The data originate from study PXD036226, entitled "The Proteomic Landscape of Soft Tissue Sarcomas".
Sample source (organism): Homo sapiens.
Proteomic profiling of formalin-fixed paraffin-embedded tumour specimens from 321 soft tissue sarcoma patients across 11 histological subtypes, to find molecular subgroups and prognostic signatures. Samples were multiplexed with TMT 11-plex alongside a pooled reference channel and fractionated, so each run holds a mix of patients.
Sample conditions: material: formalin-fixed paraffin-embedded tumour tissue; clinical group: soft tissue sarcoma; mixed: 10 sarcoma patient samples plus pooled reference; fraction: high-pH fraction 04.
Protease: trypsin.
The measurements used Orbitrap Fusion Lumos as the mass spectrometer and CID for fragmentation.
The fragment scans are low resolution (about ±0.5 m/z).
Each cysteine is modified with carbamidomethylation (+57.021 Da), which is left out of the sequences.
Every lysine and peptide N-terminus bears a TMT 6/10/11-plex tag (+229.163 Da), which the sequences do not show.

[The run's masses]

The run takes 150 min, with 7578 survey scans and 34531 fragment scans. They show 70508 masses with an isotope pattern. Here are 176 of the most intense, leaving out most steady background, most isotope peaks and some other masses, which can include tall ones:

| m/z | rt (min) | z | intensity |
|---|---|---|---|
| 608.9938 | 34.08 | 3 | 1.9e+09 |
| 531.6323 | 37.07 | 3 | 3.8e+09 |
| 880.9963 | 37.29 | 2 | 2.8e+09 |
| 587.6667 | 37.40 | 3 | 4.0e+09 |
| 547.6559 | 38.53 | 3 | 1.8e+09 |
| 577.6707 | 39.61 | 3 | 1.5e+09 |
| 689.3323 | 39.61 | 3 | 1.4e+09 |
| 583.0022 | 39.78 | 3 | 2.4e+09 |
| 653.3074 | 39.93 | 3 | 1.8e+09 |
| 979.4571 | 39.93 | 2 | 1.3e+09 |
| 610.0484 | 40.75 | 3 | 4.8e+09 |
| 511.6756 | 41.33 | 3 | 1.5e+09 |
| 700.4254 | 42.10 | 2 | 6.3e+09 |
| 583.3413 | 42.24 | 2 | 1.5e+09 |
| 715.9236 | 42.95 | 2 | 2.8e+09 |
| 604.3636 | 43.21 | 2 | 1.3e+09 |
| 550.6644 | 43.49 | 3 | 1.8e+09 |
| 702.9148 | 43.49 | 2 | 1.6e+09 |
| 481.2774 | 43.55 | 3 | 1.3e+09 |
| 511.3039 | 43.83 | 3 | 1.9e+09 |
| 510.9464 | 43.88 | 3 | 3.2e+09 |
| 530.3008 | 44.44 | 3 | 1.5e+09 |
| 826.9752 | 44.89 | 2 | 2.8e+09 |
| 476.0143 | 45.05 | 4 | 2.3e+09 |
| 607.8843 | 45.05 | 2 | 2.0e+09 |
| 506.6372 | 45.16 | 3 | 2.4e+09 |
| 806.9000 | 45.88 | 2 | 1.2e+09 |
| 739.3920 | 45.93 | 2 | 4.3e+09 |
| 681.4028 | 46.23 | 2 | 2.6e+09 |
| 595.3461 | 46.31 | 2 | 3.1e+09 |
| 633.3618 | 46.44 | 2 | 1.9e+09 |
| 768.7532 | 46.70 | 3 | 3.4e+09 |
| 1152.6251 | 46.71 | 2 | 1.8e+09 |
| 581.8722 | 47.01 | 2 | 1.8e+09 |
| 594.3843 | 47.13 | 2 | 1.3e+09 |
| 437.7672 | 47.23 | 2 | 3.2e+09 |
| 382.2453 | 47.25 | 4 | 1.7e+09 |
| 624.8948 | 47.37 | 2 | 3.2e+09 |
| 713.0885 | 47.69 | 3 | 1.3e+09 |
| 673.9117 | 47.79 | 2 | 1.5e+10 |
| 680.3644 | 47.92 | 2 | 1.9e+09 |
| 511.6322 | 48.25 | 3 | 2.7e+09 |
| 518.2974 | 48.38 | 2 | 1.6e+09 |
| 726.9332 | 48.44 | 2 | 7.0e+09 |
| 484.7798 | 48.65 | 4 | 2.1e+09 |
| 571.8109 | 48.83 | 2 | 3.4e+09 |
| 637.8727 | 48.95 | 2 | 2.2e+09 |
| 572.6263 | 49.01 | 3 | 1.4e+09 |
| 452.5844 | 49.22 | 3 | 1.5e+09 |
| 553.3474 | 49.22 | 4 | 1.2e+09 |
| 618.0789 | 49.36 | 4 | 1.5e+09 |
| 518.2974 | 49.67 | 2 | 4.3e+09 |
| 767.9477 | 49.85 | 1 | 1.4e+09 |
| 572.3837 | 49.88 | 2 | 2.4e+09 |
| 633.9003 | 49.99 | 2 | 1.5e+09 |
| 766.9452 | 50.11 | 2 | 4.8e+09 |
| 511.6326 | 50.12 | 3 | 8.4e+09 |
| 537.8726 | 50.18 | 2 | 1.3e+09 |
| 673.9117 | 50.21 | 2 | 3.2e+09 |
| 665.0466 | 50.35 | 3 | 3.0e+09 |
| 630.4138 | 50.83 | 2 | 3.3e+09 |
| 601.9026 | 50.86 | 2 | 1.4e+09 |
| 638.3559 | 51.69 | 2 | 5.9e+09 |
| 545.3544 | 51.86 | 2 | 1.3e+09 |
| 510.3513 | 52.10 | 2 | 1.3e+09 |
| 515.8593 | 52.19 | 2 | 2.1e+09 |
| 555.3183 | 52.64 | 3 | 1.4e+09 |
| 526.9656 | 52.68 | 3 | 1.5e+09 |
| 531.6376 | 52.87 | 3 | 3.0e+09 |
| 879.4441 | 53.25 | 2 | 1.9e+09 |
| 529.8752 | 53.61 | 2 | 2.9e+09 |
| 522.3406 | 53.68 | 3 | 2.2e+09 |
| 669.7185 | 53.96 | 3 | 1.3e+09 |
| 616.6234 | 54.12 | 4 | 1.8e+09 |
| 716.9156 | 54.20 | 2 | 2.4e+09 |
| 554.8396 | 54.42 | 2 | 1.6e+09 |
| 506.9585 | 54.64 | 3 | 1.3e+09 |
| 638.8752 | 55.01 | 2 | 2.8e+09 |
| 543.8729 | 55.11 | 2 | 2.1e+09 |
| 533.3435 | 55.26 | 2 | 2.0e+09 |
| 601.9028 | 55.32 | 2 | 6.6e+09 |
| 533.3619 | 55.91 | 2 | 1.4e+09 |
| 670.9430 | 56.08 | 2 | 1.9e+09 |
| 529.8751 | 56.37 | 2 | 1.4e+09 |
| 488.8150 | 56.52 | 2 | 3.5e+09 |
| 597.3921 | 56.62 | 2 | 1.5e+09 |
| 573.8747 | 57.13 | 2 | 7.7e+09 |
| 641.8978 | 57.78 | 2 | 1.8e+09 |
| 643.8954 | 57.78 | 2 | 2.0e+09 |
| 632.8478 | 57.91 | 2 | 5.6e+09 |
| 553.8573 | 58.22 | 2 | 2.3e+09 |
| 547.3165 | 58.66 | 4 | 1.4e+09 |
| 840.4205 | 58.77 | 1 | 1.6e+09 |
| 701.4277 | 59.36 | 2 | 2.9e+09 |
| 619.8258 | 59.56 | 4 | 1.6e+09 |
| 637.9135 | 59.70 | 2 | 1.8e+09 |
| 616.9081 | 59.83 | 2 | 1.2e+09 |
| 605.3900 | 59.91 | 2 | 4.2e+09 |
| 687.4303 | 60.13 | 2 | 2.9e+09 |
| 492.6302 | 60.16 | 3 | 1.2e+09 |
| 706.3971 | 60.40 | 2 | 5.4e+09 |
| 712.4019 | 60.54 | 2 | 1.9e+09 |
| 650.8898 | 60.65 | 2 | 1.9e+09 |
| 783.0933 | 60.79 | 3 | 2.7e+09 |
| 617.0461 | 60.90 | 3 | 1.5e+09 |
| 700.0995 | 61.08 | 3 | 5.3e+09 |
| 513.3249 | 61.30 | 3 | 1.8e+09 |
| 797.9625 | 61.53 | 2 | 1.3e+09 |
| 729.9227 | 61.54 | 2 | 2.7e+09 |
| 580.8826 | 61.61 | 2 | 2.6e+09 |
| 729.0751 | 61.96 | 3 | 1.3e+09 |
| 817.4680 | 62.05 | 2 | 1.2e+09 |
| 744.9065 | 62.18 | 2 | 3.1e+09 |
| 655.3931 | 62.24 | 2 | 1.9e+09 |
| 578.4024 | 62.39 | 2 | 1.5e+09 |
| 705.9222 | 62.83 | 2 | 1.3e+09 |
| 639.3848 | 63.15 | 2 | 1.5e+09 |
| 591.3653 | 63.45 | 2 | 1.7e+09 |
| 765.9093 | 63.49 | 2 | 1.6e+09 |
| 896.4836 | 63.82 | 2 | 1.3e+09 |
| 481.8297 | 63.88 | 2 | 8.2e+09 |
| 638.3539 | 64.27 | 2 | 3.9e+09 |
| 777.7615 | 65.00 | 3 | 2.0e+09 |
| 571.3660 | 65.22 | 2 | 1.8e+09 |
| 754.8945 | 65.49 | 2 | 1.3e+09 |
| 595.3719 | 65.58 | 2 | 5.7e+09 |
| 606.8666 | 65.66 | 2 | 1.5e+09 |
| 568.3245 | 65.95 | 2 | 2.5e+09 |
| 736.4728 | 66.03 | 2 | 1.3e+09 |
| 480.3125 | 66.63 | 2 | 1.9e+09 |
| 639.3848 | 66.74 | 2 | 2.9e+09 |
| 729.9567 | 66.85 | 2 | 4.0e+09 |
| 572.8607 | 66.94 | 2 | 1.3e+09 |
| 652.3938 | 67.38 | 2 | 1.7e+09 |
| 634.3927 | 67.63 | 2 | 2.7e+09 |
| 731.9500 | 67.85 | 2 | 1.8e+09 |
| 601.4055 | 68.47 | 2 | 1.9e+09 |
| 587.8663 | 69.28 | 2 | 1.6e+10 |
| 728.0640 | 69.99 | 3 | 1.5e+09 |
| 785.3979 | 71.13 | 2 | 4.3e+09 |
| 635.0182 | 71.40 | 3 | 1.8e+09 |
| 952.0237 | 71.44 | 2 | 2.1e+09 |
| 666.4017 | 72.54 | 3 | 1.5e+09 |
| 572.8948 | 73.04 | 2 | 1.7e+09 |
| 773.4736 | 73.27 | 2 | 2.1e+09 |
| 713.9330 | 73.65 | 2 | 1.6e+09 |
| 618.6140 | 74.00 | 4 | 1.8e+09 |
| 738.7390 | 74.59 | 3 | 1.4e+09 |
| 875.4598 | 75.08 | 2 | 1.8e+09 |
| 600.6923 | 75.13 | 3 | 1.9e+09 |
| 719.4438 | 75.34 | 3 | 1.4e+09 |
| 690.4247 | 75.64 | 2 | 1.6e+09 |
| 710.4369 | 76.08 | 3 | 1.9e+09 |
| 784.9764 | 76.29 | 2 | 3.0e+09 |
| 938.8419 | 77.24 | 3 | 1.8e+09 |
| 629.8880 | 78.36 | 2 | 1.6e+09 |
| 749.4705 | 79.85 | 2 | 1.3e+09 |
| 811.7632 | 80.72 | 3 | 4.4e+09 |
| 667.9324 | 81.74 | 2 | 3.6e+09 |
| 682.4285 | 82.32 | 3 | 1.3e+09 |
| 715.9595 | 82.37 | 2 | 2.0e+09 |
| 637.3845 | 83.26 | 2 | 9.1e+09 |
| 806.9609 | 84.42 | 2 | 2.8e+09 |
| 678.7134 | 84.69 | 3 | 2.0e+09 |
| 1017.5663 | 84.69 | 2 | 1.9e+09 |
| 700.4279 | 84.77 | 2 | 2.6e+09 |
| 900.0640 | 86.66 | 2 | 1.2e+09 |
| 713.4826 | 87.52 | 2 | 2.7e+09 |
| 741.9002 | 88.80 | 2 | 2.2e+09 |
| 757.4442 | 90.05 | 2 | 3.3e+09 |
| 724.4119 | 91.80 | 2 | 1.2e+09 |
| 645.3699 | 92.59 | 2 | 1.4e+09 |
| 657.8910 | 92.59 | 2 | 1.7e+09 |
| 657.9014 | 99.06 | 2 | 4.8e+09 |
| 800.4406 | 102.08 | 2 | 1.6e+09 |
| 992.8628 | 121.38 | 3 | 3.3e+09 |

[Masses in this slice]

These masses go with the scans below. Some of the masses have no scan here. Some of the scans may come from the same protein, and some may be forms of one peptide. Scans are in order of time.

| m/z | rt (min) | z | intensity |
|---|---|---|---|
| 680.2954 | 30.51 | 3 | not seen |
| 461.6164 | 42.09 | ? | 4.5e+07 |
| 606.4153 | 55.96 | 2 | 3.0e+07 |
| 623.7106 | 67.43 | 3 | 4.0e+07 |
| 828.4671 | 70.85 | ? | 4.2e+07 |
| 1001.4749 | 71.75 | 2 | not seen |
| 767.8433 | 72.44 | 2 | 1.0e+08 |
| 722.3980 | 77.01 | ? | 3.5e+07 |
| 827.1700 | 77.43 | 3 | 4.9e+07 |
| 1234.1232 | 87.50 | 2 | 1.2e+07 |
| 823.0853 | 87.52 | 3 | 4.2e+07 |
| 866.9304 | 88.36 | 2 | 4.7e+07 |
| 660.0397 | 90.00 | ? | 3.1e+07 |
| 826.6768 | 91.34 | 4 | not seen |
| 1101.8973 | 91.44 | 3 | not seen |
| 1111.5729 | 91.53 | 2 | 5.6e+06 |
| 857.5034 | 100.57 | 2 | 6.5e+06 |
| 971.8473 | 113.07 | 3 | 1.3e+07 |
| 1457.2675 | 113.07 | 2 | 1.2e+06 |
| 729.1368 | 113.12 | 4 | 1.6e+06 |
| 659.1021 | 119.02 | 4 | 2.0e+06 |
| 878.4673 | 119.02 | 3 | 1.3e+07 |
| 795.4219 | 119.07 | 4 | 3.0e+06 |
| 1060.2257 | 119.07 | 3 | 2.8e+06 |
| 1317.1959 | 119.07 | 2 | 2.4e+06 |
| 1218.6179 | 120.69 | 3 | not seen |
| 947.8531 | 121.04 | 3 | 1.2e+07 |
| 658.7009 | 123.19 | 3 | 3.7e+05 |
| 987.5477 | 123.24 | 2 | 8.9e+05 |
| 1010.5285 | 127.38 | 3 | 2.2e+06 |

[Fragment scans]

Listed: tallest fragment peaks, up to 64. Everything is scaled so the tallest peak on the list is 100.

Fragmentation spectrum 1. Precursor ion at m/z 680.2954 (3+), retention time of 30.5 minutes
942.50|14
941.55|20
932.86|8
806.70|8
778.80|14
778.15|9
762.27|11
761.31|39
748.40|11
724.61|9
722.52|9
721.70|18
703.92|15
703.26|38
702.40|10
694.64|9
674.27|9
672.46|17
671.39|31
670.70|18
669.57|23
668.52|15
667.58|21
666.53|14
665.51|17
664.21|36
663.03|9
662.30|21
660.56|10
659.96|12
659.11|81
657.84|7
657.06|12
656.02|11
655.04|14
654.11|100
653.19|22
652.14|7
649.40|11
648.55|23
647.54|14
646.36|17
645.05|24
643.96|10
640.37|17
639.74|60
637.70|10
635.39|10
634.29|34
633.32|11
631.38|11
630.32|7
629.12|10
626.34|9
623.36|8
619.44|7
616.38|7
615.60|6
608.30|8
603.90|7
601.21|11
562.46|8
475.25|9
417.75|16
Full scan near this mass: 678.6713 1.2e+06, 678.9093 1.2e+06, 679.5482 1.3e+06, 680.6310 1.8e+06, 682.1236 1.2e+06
Peak annotations: no ion series assigned
Top candidate: unidentified

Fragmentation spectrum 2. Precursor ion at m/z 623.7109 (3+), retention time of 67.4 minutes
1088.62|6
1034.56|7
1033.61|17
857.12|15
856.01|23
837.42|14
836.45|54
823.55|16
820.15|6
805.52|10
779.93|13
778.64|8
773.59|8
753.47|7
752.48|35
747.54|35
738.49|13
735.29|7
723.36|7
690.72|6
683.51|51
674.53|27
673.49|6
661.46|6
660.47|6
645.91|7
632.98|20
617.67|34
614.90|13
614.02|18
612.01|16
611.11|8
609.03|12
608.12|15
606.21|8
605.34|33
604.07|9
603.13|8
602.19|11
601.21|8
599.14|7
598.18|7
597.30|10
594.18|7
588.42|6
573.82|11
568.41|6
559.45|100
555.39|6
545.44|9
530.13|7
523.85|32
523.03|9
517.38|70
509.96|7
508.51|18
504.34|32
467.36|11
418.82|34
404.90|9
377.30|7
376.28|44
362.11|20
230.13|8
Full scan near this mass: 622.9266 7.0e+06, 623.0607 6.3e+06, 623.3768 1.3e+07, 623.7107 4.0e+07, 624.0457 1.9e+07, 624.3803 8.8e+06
Peak annotations:
mz,ion
362.11,b5++
376.28,y1
377.30,y1 iso1
418.82,b6++
467.36,b7++
504.34,y2
508.51,y7-H2O++ or y12-H2O+++
517.38,y7++
523.85,b8++
559.45,b9++
573.82,y8++
588.42,y3-NH3
605.34,y3
606.21,y3 iso1
617.67,precursor-H2O+++
632.98,b10++
683.51,b11++
723.36,b5
738.49,b12-H2O++
747.54,b12++
752.48,y4
753.47,y4 iso1
805.52,y5-H2O
823.55,y5
836.45,b6
837.42,b6 iso1
1033.61,y7
1034.56,y7 iso1
Top candidate: VGHEALPLAFTQK
Probability correct: 99%
Lower-ranked matches: none
Source protein: Immunoglobulin heavy constant alpha 1 (IGHA1, P01876) (or a close relative)

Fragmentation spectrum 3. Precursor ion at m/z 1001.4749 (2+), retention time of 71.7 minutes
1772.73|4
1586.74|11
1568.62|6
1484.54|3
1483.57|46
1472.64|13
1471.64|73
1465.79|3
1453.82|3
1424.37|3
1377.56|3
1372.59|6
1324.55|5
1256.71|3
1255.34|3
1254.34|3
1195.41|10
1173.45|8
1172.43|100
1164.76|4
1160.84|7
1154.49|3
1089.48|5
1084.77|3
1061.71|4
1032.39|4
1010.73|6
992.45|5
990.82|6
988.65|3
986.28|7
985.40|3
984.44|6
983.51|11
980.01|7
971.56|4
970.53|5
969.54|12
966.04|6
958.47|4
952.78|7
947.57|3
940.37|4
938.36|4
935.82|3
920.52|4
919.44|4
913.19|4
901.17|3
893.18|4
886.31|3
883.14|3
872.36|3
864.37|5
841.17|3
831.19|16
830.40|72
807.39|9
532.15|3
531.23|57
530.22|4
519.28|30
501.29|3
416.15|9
Peak annotations:
mz,ion
416.15,b2
501.29,y5-H2O
519.28,y5
531.23,b3
532.15,b3 iso1
807.39,b5
830.40,y8
992.45,precursor-H2O++
1032.39,y10
1154.49,b8-H2O
1172.43,b8
1173.45,b8 iso1
1195.41,y11
1324.55,y12
1471.64,y13
1472.64,y13 iso1
1483.57,b11
1484.54,b11 iso1
1568.62,y14-H2O
1586.74,y14
Top candidate: ADN(deam)FEYSDPVDGSISR
Probability correct: 90%
Lower-ranked matches: none
Source protein: Phosphoglucomutase-1 (PGM1, P36871)

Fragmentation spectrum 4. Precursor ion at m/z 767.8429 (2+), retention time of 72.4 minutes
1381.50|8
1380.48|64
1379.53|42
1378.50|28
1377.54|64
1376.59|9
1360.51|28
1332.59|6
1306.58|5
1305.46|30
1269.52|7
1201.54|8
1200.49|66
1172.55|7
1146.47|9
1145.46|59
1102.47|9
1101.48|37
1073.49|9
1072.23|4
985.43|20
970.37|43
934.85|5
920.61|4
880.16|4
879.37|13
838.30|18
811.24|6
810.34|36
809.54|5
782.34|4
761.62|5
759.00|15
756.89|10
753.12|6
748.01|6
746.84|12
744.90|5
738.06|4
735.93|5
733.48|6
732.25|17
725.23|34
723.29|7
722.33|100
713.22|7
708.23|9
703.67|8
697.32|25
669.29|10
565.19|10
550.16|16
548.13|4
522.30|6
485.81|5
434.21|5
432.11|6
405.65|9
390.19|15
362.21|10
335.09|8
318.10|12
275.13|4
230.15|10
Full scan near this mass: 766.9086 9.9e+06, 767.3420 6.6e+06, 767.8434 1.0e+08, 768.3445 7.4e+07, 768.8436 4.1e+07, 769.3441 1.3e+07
Peak annotations:
mz,ion
318.10,y2-NH3
335.09,y2
362.21,a1
390.19,b1
434.21,y3
522.30,a2
548.13,y4-NH3
550.16,b2
565.19,y4
669.29,a3
697.32,b3
708.23,y5-NH3
725.23,y5
759.00,precursor-H2O++
782.34,a4
810.34,b4
811.24,b4 iso1
838.30,y6
970.37,b5
985.43,y7
1101.48,b6
1102.47,b6 iso1
1145.46,y8
1146.47,y8 iso1
1172.55,a7
1200.49,b7
1201.54,b7 iso1
1332.59,a8
1360.51,b8
Top candidate: CCFLCMVCR
Probability correct: 99%
Lower-ranked matches: none
Source protein: Cysteine and glycine-rich protein 2 (CSRP2, Q16527)

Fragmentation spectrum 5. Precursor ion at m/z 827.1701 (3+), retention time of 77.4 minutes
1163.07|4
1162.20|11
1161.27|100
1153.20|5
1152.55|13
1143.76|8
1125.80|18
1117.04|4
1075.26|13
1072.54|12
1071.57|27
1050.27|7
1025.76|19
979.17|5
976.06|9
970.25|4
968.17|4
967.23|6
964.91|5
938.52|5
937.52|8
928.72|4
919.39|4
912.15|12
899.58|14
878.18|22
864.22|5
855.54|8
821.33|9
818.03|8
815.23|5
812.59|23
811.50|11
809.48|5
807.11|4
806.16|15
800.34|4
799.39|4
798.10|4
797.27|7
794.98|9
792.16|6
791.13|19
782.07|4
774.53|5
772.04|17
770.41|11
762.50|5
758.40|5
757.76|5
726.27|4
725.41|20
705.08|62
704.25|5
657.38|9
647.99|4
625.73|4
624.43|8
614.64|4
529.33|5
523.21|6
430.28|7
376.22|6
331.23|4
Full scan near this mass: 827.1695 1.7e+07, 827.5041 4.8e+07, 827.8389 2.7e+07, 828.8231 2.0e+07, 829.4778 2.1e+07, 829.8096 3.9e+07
Peak annotations:
mz,ion
331.23,b1
376.22,y1
430.28,b2
529.33,b3
624.43,y3
657.38,b4
705.08,y8++
725.41,y4
726.27,y4 iso1
762.50,y9++
770.41,b5
772.04,b10++
791.13,y10++
821.33,precursor-H2O+++
855.54,y11++
878.18,b12++
899.58,b6
912.15,y12++
937.52,y6
976.06,y13++
979.17,b14++
1025.76,y14++
1071.57,b8
1072.54,b8 iso1
1075.26,y15++
Top candidate: TVVQLEGDNKLVTTFK
Probability correct: 99%
Lower-ranked matches: none
Source protein: Fatty acid-binding protein, liver (FABP1, P07148) (or a close relative)

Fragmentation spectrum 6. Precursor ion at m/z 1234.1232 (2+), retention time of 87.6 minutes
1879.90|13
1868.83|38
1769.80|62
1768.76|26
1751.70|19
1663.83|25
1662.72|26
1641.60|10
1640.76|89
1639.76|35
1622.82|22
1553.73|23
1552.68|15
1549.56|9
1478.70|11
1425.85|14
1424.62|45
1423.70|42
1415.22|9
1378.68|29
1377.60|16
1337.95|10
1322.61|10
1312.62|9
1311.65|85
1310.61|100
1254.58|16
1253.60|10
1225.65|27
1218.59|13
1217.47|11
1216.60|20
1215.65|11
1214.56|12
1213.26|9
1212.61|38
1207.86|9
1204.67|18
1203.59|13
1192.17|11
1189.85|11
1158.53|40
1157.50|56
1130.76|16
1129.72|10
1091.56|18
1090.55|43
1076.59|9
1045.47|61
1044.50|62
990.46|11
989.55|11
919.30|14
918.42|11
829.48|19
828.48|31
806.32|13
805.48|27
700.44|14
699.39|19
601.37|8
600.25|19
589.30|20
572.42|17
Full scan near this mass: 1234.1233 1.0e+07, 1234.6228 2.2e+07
Peak annotations:
mz,ion
572.42,a3
589.30,y5
600.25,b3
601.37,b3 iso1
699.39,b4
805.48,y7
806.32,y7 iso1
828.48,b5
829.48,b5 iso1
918.42,y8
989.55,y9
1044.50,b7
1090.55,y10
1091.56,y10 iso1
1157.50,b8
1158.53,b8 iso1
1214.56,b9
1215.65,b9 iso1
1253.60,y11
1310.61,y12
1311.65,y12 iso1
1377.60,b10
1423.70,y13
1424.62,y13 iso1
1478.70,b11
1552.68,y14
1639.76,y15
1662.72,b13
1663.83,b13 iso1
1768.76,y16
Top candidate: SPWVESEIGYTALSETESPR
Probability correct: 99%
Lower-ranked matches: none
Source protein: Sulfotransferase 2A1 (SULT2A1, Q06520)

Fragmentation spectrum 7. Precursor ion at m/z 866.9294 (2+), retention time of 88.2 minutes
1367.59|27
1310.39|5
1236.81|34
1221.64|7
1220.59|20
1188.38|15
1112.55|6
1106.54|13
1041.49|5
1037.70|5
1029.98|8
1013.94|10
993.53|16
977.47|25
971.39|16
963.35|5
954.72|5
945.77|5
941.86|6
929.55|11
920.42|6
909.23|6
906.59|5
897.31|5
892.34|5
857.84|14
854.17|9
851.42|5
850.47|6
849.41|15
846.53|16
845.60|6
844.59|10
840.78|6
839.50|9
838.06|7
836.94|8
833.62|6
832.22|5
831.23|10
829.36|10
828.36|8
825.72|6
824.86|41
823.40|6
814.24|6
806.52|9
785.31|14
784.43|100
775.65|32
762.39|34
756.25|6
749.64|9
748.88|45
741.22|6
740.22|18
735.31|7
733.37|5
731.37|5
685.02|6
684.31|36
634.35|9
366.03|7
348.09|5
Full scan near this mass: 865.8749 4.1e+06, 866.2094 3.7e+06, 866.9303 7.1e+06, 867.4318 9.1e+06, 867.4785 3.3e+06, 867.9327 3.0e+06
Peak annotations:
mz,ion
348.09,y3-H2O
366.03,y3
634.35,b3
756.25,y6
762.39,b4
849.41,b5
850.47,b5 iso1
857.84,precursor-H2O++
971.39,y8
977.47,b6
1106.54,b7
1220.59,b8
1221.64,b8 iso1
1367.59,b9
Top candidate: YQLQSQENFEAF
Probability correct: 99%
Lower-ranked matches: none
Source protein: Fatty acid-binding protein, liver (FABP1, P07148)

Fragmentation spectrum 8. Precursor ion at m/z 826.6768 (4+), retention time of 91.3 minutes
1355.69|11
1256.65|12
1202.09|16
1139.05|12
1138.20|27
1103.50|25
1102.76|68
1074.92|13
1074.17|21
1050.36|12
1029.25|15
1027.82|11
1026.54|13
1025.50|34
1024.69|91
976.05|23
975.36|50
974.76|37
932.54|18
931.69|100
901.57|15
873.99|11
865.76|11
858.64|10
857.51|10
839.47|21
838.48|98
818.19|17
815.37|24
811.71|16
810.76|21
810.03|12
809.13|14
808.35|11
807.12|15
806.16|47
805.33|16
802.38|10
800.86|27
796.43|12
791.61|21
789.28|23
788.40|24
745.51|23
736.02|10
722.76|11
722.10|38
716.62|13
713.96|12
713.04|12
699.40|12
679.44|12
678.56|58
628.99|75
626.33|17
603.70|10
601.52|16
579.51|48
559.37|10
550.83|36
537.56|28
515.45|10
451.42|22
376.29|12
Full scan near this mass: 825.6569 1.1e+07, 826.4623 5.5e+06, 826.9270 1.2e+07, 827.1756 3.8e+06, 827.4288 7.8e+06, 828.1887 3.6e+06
Peak annotations:
mz,ion
537.56,y9++
550.83,b8++
579.51,b9++
601.52,y10++
628.99,b10++
678.56,b11++
722.10,b12++
745.51,y13++
788.40,b5
838.48,y15++
901.57,b6
931.69,y16++
975.36,y17++
1024.69,y18++
1074.17,y19++
1102.76,y20++
1138.20,y21++
1202.09,y22++
1256.65,b10
1355.69,b11
Top candidate: VN(deam)GTWLQAGVVSWGEGCAQPNRPGIYTR
Probability correct: 90%
Lower-ranked matches: none
Source protein: Tryptase beta-2 (TPSB2, P20231) (or a close relative)

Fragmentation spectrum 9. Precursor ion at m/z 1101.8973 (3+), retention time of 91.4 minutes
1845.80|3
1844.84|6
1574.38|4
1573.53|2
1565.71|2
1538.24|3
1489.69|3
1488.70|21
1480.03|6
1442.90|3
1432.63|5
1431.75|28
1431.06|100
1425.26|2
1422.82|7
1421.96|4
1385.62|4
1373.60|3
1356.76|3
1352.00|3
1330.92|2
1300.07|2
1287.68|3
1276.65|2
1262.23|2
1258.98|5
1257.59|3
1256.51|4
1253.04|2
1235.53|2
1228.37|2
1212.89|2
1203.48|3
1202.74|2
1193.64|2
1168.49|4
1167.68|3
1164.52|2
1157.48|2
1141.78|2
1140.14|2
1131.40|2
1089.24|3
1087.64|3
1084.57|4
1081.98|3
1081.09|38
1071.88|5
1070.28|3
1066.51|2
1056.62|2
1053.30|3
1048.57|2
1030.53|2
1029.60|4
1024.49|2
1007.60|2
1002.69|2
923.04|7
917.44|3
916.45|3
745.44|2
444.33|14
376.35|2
Peak annotations:
mz,ion
444.33,b2
745.44,y13++
1007.60,b17-H2O++
1029.60,b7
1030.53,b7 iso1
1056.62,y9-NH3
1157.48,b9
1164.52,b20++
1256.51,b10
1257.59,b10 iso1
1352.00,y24++
1431.06,y26++
1442.90,b12
1488.70,y27++
1844.84,y16-NH3
1845.80,y16-NH3 iso1
Top candidate: VN(deam)GTWLQAGVVSWGEGCAQPNRPGIYTR
Probability correct: 80%
Lower-ranked matches: VNGTWLQ(deam)AGVVSWGEGCAQPNRPGIYTR (prob. 5%)
The doubt is over which residue is modified.
Source protein: Tryptase beta-2 (TPSB2, P20231) (or a close relative)

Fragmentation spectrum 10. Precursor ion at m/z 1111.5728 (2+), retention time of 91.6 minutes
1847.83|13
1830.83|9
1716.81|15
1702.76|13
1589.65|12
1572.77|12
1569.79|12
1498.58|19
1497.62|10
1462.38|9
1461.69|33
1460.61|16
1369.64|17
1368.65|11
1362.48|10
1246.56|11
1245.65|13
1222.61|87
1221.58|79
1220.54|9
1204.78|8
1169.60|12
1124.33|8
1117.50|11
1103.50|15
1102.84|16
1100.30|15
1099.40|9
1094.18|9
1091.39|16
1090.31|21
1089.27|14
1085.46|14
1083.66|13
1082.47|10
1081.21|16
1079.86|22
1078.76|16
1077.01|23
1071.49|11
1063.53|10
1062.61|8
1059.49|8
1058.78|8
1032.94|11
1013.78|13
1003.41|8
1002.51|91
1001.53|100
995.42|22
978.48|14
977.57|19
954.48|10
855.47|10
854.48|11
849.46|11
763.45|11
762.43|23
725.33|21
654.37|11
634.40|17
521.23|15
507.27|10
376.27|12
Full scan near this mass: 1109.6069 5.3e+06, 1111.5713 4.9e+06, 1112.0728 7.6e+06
Against scan 7, this peptide measures about 489.29 Da heavier. Shared peaks include that scan's b3, b4, b5 and b6. Moved by the same mass: scan 7's y6 to 1245.65 (y8 here), y8 to 1460.61 (y10 here).
Peak annotations:
mz,ion
376.27,y1
507.27,y2
521.23,b2
634.40,b3
654.37,y3
725.33,y4
762.43,b4
763.45,b4 iso1
849.46,b5
854.48,y5
977.57,b6
978.48,b6 iso1
1001.53,y6
1102.84,precursor-H2O++
1221.58,b8
1245.65,y8
1246.56,y8 iso1
1368.65,b9
1460.61,y10
1497.62,b10
Top candidate: YQLQSQEN(deam)FEAFMK
Probability correct: 99%
Lower-ranked matches: none
Source protein: Fatty acid-binding protein, liver (FABP1, P07148)

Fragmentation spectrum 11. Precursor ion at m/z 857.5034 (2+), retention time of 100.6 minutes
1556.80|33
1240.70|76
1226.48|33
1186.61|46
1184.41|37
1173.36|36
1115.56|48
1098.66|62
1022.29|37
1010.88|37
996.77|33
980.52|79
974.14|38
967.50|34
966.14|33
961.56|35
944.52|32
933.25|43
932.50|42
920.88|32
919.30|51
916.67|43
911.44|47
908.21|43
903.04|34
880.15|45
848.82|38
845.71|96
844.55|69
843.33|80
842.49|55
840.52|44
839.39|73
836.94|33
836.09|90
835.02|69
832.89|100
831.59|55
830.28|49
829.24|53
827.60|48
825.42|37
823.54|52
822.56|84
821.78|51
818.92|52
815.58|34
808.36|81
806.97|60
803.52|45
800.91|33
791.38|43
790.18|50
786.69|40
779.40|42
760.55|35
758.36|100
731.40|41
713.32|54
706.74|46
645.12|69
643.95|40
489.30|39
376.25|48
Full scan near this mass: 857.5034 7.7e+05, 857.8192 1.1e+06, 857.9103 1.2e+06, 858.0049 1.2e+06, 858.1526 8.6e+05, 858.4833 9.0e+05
Peak annotations:
mz,ion
713.32,b5
803.52,y6
848.82,precursor-H2O++
911.44,b7
1115.56,y9
1186.61,y10
1240.70,b10
Top candidate: QGLANVVSLEWLR
Probability correct: 90%
Lower-ranked matches: none
Source protein: Ubiquitin-protein ligase E3C (UBE3C, Q15386)

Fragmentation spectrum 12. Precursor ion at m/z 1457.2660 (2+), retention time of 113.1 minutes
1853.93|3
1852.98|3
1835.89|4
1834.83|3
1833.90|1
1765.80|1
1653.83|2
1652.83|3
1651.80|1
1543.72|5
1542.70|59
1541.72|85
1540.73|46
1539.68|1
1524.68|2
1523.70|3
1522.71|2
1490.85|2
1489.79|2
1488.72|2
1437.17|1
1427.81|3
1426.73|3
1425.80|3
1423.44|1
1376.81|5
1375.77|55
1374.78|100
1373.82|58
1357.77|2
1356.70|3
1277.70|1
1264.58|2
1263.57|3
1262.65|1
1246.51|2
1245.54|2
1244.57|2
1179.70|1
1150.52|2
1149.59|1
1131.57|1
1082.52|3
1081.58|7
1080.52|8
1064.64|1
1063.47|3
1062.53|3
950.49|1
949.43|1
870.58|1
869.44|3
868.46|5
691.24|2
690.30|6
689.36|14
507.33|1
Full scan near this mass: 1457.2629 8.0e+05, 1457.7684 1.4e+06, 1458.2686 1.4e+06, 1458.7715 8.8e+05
Peak annotations:
mz,ion
507.33,y2
689.36,b4
690.30,b4 iso1
868.46,y5
869.44,y5 iso1
1080.52,y7
1081.58,y7 iso1
1179.70,y8
1244.57,b9-H2O
1356.70,y10-NH3
1357.77,y10-NH3 iso1
1373.82,y10
1425.80,b10
1426.73,b10 iso1
1488.72,y11
1489.79,y11 iso1
1523.70,b11-NH3
1524.68,b11-NH3 iso1
1540.73,b11
1834.83,y14-NH3
1835.89,y14-NH3 iso1
Top candidate: SQEDPYLSIYDPPVPDFTIMK
Probability correct: 99%
Lower-ranked matches: none
Source protein: Mannose-6-phosphate isomerase (MPI, P34949)

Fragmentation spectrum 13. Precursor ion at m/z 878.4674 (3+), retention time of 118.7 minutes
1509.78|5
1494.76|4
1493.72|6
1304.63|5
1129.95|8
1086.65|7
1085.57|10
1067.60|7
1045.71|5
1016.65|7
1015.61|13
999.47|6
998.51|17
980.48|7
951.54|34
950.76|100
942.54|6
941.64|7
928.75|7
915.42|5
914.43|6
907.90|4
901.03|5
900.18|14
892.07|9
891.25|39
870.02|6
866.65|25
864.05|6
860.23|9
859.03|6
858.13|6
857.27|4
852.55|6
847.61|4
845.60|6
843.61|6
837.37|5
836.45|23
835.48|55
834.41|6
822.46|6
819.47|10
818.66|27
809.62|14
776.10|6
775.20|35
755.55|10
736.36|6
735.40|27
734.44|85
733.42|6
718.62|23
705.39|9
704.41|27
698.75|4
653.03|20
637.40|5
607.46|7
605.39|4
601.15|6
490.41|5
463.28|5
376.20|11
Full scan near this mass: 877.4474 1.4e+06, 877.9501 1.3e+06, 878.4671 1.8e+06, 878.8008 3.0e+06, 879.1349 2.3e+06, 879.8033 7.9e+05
Peak annotations:
mz,ion
376.20,y1
463.28,y2
490.41,b2
605.39,b3
637.40,y4
653.03,b9++
704.41,b4
705.39,b4 iso1
718.62,b10++
734.44,y5
735.40,y5 iso1
775.20,b11++
809.62,b12-H2O++ or y12++
818.66,b12++
835.48,y6
836.45,y6 iso1
866.65,y13++
891.25,b13-H2O++
900.18,b13++
907.90,y14-H2O++
941.64,b14-H2O++
950.76,b14++
980.48,y7-H2O
998.51,y7
999.47,y7 iso1
1015.61,b7
1016.65,b7 iso1
1067.60,y8-H2O
1085.57,y8
1086.65,y8 iso1
1304.63,b9
Top candidate: FIDVPTLCEMLSYTPSSSK
Probability correct: 99%
Lower-ranked matches: none
Source protein: Mannose-6-phosphate isomerase (MPI, P34949)

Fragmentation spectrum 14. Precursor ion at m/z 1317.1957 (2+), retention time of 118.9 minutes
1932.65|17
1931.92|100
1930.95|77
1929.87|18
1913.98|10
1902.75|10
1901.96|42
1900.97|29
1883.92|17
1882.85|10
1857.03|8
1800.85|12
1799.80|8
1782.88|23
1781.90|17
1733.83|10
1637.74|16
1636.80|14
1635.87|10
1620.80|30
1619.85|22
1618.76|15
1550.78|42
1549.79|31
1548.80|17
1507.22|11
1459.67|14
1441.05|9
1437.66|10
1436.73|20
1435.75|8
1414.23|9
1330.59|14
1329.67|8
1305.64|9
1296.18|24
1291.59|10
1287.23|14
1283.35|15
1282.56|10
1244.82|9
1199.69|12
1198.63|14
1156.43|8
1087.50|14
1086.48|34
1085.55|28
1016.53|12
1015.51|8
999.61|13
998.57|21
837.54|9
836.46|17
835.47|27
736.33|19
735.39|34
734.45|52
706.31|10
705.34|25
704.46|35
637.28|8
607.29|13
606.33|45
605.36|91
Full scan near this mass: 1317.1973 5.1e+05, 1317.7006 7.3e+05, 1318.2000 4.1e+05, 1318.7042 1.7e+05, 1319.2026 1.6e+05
The same neutral mass as scan 13, in a different charge state and at about the same time. Shared peaks include that scan's b3, b4, y4, y5, y6, y7 and y8.
Peak annotations:
mz,ion
605.36,b3
606.33,b3 iso1
637.28,y4
704.46,b4
734.45,y5
835.47,y6
836.46,y6 iso1
998.57,y7
999.61,y7 iso1
1085.55,y8
1198.63,y9
1199.69,y9 iso1
1329.67,y10
1435.75,b10
1548.80,b11
1618.76,y12
1635.87,b12
1929.87,y15
Top candidate: FIDVPTLCEMLSYTPSSSK
Probability correct: 99%
Lower-ranked matches: none
Source protein: Mannose-6-phosphate isomerase (MPI, P34949)

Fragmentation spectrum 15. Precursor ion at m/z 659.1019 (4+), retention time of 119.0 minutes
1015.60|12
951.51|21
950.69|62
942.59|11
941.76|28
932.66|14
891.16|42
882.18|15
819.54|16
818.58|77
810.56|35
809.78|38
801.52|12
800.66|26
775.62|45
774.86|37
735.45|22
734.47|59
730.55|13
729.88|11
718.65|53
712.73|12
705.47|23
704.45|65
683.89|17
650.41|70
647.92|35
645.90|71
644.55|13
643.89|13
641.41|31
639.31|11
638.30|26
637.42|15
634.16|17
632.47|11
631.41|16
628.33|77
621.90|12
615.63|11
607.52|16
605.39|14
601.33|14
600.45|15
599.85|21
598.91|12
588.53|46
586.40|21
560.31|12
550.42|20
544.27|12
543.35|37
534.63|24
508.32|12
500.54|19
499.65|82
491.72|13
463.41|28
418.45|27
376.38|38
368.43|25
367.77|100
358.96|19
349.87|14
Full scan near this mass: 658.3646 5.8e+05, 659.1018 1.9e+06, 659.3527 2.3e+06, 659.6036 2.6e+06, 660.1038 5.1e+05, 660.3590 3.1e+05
The same neutral mass as scan 14, at another charge and at about the same time. The peaks in common include that scan's b3, b4, y4 and y5.
Peak annotations:
mz,ion
367.77,y5++
376.38,y1
418.45,y6++
463.41,y2
543.35,y8++
550.42,y3
599.85,y9++
605.39,b3
637.42,y4
704.45,b4
705.47,b4 iso1
718.65,b10++
729.88,y11++
734.47,y5
735.45,y5 iso1
774.86,b11++
809.78,y12++ or b12-H2O++
818.58,b12++
891.16,b13-H2O++
950.69,b14++
1015.60,b7
Top candidate: FIDVPTLCEMLSYTPSSSK
Probability correct: 99%
Lower-ranked matches: none
Source protein: Mannose-6-phosphate isomerase (MPI, P34949)

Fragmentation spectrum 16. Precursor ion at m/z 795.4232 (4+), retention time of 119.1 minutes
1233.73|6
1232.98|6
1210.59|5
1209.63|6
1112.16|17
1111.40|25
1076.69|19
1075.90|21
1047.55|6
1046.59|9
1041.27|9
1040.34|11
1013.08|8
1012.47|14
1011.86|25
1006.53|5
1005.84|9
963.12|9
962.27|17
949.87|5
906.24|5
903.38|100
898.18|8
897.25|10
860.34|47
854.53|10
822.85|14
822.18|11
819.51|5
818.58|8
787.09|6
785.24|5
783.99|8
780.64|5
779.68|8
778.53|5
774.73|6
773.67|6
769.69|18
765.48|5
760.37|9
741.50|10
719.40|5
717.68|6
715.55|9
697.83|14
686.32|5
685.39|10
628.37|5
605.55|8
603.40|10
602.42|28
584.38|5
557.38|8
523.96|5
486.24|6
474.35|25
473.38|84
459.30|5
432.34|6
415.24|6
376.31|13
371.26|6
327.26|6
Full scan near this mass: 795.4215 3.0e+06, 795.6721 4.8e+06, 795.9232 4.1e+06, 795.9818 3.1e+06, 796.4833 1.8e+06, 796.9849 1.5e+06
Peak annotations:
mz,ion
376.31,y1
473.38,y2
474.35,y2 iso1
584.38,y3-H2O
602.42,y3
603.40,y3 iso1
715.55,y4
719.40,b4
818.58,b5
962.27,b14++
1011.86,b15++
1040.34,b16++
1046.59,b7
1047.55,b7 iso1
1075.90,b17++
1111.40,b18++
1209.63,b8
1210.59,b8 iso1
Top candidate: CESLVDIYSQLQQEVGAAGGELEPK
Probability correct: 90%
Lower-ranked matches: none
Source protein: Signal transducer and activator of transcription 6 (STAT6, P42226)

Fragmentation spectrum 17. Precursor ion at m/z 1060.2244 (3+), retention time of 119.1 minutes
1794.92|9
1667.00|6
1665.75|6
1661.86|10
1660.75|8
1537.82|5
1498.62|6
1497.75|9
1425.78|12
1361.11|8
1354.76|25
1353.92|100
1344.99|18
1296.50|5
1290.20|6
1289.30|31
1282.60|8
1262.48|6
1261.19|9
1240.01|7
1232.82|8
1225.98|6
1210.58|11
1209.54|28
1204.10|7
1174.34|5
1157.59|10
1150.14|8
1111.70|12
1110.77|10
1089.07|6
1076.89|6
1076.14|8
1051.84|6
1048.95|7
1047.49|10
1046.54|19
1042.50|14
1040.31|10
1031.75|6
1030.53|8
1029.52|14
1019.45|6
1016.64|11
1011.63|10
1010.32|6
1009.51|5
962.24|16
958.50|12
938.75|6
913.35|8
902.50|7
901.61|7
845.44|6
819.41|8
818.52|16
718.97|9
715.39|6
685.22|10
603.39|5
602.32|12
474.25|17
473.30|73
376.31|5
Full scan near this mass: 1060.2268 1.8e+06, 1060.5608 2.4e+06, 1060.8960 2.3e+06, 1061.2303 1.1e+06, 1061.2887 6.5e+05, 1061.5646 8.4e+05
Same neutral mass as scan 16, in a different charge state and at about the same time. Recurring here: that scan's b8, b14++, b15++, b16++, y1, y2, y3 and y4.
Peak annotations:
mz,ion
376.31,y1
473.30,y2
474.25,y2 iso1
602.32,y3
603.39,y3 iso1
715.39,y4
818.52,b5
819.41,b5 iso1
901.61,y6
958.50,y7
962.24,b14++
1011.63,b15++
1029.52,y8
1030.53,y8 iso1
1040.31,b16++
1046.54,b7
1047.49,b7 iso1
1157.59,y10
1209.54,b8
1210.58,b8 iso1
1232.82,b21++
1289.30,b22++
1296.50,b9
1353.92,b23++
1537.82,b11
1665.75,b12
Top candidate: CESLVDIYSQLQQEVGAAGGELEPK
Probability correct: 99%
Lower-ranked matches: none
Source protein: Signal transducer and activator of transcription 6 (STAT6, P42226)

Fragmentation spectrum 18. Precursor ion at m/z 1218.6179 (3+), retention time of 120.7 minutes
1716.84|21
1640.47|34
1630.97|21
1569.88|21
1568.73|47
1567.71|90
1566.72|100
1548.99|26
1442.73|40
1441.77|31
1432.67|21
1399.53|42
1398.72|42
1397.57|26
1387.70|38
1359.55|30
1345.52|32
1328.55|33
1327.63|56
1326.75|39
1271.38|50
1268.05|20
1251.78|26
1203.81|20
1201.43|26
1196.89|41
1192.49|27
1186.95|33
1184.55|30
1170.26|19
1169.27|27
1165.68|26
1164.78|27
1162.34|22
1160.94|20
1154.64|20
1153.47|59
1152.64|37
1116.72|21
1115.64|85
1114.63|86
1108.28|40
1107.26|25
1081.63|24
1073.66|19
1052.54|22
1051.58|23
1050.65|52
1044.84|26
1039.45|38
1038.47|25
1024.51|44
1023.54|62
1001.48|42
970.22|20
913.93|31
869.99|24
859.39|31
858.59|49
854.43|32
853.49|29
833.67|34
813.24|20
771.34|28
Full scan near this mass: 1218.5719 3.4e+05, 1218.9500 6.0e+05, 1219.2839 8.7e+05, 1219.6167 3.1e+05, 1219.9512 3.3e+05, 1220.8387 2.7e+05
Peak annotations:
mz,ion
771.34,b5
833.67,y13++
853.49,y5
854.43,b6-H2O
913.93,y14++
970.22,y15++
1001.48,b7
1023.54,y7
1024.51,y7 iso1
1044.84,b16++
1107.26,y17++
1114.63,b8
1152.64,y8
1164.78,y18++
1251.78,b20++
1326.75,b10
1327.63,y21++
1441.77,b11
1566.72,y12
1567.71,y12 iso1
1630.97,b27-H2O++
Top candidate: SPEEVTELVLDNCLCVN(deam)GEIEGLNDTFK
Probability correct: 75%
Lower-ranked matches: none
Source protein: Acidic leucine-rich nuclear phosphoprotein 32 family member E (ANP32E, Q9BTT0), if the peptide is right

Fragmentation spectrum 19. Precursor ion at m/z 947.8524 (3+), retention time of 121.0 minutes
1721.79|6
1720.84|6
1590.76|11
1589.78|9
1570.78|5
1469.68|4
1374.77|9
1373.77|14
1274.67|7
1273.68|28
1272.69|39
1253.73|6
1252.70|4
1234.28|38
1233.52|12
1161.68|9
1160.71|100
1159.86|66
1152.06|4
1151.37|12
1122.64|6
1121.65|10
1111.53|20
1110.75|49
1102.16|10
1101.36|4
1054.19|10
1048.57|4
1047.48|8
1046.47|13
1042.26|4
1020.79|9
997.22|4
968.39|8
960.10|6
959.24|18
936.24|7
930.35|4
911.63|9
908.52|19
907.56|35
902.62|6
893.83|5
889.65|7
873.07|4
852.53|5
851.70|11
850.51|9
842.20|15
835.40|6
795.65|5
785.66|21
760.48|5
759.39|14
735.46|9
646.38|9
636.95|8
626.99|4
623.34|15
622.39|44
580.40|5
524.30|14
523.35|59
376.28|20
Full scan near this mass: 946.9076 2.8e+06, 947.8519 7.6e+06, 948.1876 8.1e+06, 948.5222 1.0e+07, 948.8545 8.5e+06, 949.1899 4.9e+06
Peak annotations:
mz,ion
376.28,y1
523.35,y2
524.30,y2 iso1
580.40,b9++
622.39,y3
623.34,y3 iso1
626.99,y9++
636.95,b10++
646.38,b4
735.46,y4
759.39,b5
760.48,b5 iso1
785.66,y12++
795.65,b13++
842.20,y13++
850.51,y5
902.62,b15-H2O++
907.56,y6
908.52,y6 iso1
911.63,b15++
959.24,b16-H2O++
968.39,b16++
1020.79,y7
1042.26,y17++
1046.47,b8
1047.48,b8 iso1
1054.19,b18++
1110.75,b19++
1121.65,y8
1122.64,y8 iso1
1151.37,b20-H2O++
1159.86,b20++
1233.52,b21++
1252.70,y9
1272.69,b10
1273.68,b10 iso1
1373.77,b11
1374.77,b11 iso1
1589.78,b13
1720.84,b14
1721.79,b14 iso1
Top candidate: SVTELN(deam)GDIITN(deam)TMTLGDIVFK
Probability correct: 80%
Lower-ranked matches: none
Source protein: Fatty acid-binding protein, liver (FABP1, P07148) (or a close relative), if the peptide is right

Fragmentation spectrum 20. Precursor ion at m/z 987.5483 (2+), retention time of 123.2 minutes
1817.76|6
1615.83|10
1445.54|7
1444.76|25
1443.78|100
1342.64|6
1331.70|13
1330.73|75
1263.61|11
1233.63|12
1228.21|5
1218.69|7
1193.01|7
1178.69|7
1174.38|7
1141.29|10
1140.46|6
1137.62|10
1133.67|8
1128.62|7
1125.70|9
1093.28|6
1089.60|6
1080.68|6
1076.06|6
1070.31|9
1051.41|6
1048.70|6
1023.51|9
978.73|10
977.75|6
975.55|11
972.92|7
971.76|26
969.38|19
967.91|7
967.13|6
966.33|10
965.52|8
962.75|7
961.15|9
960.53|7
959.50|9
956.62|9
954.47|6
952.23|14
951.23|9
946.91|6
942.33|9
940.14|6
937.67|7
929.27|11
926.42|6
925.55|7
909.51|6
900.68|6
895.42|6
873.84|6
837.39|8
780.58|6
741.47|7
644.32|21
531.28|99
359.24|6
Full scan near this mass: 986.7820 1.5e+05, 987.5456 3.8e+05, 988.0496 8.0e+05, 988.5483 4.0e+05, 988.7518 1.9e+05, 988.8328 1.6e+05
Peak annotations:
mz,ion
359.24,b1
531.28,b3
644.32,b4
741.47,b5
837.39,y6
978.73,precursor-H2O++
1023.51,y7
1137.62,b8
1233.63,y9
1330.73,y10
1331.70,y10 iso1
1443.78,y11
1444.76,y11 iso1
1615.83,y13
Top candidate: EGDLPPLWWYIVTR
Probability correct: 75%
Lower-ranked matches: none
Source protein: NADH dehydrogenase [ubiquinone] 1 beta subcomplex subunit 9 (NDUFB9, Q9Y6M9), if the peptide is right

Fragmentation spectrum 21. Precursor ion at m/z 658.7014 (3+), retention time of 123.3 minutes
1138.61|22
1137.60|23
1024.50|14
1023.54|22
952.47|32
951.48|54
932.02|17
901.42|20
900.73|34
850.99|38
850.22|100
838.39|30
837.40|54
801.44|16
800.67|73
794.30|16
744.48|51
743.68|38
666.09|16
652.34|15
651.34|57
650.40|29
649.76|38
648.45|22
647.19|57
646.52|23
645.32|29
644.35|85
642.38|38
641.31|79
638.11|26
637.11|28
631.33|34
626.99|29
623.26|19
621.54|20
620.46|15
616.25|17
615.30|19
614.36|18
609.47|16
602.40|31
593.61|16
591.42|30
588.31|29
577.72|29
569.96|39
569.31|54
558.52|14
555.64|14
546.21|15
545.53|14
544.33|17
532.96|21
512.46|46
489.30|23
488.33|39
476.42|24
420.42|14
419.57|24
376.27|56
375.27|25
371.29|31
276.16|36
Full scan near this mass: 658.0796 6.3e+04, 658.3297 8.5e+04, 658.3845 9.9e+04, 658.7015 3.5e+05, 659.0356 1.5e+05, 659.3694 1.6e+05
Peak annotations:
mz,ion
276.16,y2
375.27,y3
476.42,b7++
488.33,y4
512.46,y7++
569.31,b8++ or y8++
644.35,b4
645.32,b4 iso1
651.34,y5
652.34,y5 iso1
666.09,y10++
743.68,b10++
800.67,b11++
837.40,y6
850.22,b12++
900.73,b13++
951.48,b7
952.47,b7 iso1
1023.54,y7
1024.50,y7 iso1
1137.60,b8
Top candidate: EGDLPPLWWYIVTR
Probability correct: 99%
Lower-ranked matches: none
Source protein: NADH dehydrogenase [ubiquinone] 1 beta subcomplex subunit 9 (NDUFB9, Q9Y6M9)

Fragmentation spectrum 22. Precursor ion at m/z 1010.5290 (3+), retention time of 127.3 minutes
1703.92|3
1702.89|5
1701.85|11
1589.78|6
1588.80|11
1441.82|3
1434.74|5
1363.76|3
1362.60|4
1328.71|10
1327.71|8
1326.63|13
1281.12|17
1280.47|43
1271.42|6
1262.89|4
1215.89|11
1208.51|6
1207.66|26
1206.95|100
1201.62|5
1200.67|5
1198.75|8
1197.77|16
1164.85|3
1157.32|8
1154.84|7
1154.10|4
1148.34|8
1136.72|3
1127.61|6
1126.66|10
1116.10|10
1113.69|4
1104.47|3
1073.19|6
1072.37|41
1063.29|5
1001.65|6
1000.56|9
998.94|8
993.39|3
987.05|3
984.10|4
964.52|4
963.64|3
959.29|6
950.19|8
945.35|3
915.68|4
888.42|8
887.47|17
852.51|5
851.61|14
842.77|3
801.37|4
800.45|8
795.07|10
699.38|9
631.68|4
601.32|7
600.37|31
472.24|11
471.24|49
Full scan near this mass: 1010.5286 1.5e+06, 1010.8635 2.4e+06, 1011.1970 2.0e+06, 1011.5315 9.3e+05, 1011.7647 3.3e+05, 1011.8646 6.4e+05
Peak annotations:
mz,ion
471.24,y4
472.24,y4 iso1
600.37,y5
601.32,y5 iso1
699.38,y6
795.07,y14++ or b12++
800.45,y7
801.37,y7 iso1
851.61,b13++
887.47,y8
888.42,y8 iso1
915.68,b14++
963.64,b7
1000.56,y9
1001.65,y9 iso1
1072.37,b17++
1113.69,y10
1126.66,b8 or y20++
1197.77,b9
1198.75,b9 iso1
1200.67,y11
1206.95,b20-H2O++
1215.89,b20++
1280.47,b21++
1326.63,b10
1327.71,b10 iso1
1328.71,y12
1588.80,b12 or y14
1701.85,b13
1702.89,b13 iso1
Top candidate: VFQSSANYAEN(deam)FIQSIISTVEPAQR
Probability correct: 80%
Lower-ranked matches: VFQSSAN(deam)YAENFIQSIISTVEPAQR (prob. 10%)
The doubt is over which residue is modified.
Source protein: Phosphoglucomutase-1 (PGM1, P36871)

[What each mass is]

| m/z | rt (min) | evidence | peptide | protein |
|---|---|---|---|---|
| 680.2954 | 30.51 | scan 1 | no label | - |
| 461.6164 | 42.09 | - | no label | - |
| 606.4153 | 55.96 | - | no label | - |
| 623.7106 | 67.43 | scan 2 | VGHEALPLAFTQK | IGHA1 (or a close relative) |
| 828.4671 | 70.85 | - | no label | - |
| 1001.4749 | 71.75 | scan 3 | ADN(deam)FEYSDPVDGSISR | PGM1 |
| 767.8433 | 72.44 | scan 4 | CCFLCMVCR | CSRP2 |
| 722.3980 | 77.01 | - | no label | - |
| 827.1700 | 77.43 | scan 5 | TVVQLEGDNKLVTTFK | FABP1 (or a close relative) |
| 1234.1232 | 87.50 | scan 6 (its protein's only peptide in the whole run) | SPWVESEIGYTALSETESPR | SULT2A1 (rests on one peptide) |
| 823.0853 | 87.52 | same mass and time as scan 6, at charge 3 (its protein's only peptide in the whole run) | SPWVESEIGYTALSETESPR | SULT2A1 (rests on one peptide) |
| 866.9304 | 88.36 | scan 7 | YQLQSQENFEAF | FABP1 |
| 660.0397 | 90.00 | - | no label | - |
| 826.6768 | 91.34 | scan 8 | VN(deam)GTWLQAGVVSWGEGCAQPNRPGIYTR | TPSB2 (or a close relative) |
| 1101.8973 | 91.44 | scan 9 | VN(deam)GTWLQAGVVSWGEGCAQPNRPGIYTR (site uncertain) | TPSB2 (or a close relative) |
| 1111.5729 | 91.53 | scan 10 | YQLQSQEN(deam)FEAFMK | FABP1 |
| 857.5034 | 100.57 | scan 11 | QGLANVVSLEWLR | UBE3C |
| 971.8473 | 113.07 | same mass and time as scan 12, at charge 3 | SQEDPYLSIYDPPVPDFTIMK | MPI |
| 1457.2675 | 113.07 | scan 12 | SQEDPYLSIYDPPVPDFTIMK | MPI |
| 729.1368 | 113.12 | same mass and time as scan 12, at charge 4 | SQEDPYLSIYDPPVPDFTIMK | MPI |
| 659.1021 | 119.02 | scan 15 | FIDVPTLCEMLSYTPSSSK | MPI |
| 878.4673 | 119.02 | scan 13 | FIDVPTLCEMLSYTPSSSK | MPI |
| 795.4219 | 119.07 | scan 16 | CESLVDIYSQLQQEVGAAGGELEPK | STAT6 |
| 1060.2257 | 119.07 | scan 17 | CESLVDIYSQLQQEVGAAGGELEPK | STAT6 |
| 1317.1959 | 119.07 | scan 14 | FIDVPTLCEMLSYTPSSSK | MPI |
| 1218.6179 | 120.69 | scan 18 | SPEEVTELVLDNCLCVN(deam)GEIEGLNDTFK (uncertain) | ANP32E, if the peptide is right |
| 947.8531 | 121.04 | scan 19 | SVTELN(deam)GDIITN(deam)TMTLGDIVFK (uncertain) | FABP1 (or a close relative), if the peptide is right |
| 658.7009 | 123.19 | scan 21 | EGDLPPLWWYIVTR | NDUFB9 |
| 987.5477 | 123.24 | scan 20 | EGDLPPLWWYIVTR (uncertain) | NDUFB9, if the peptide is right |
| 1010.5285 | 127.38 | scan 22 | VFQSSANYAEN(deam)FIQSIISTVEPAQR (site uncertain) | PGM1 |

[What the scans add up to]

- Scans 3 and 22: 2 peptides of Phosphoglucomutase-1 (PGM1, P36871). These scans cover residues 28-52 and 471-486 of its 562 residues.
- Scans 5, 7 and 10: 3 peptides of Fatty acid-binding protein, liver (FABP1, P07148). These scans cover residues 7-20 and 81-96 of its 127 residues. 1 of the peptides could also come from a close relative. Scan 19 may belong here too.
- Scans 12, 13, 14 and 15: 2 peptides of Mannose-6-phosphate isomerase (MPI, P34949). These scans cover residues 302-320 and 329-349 of its 423 residues.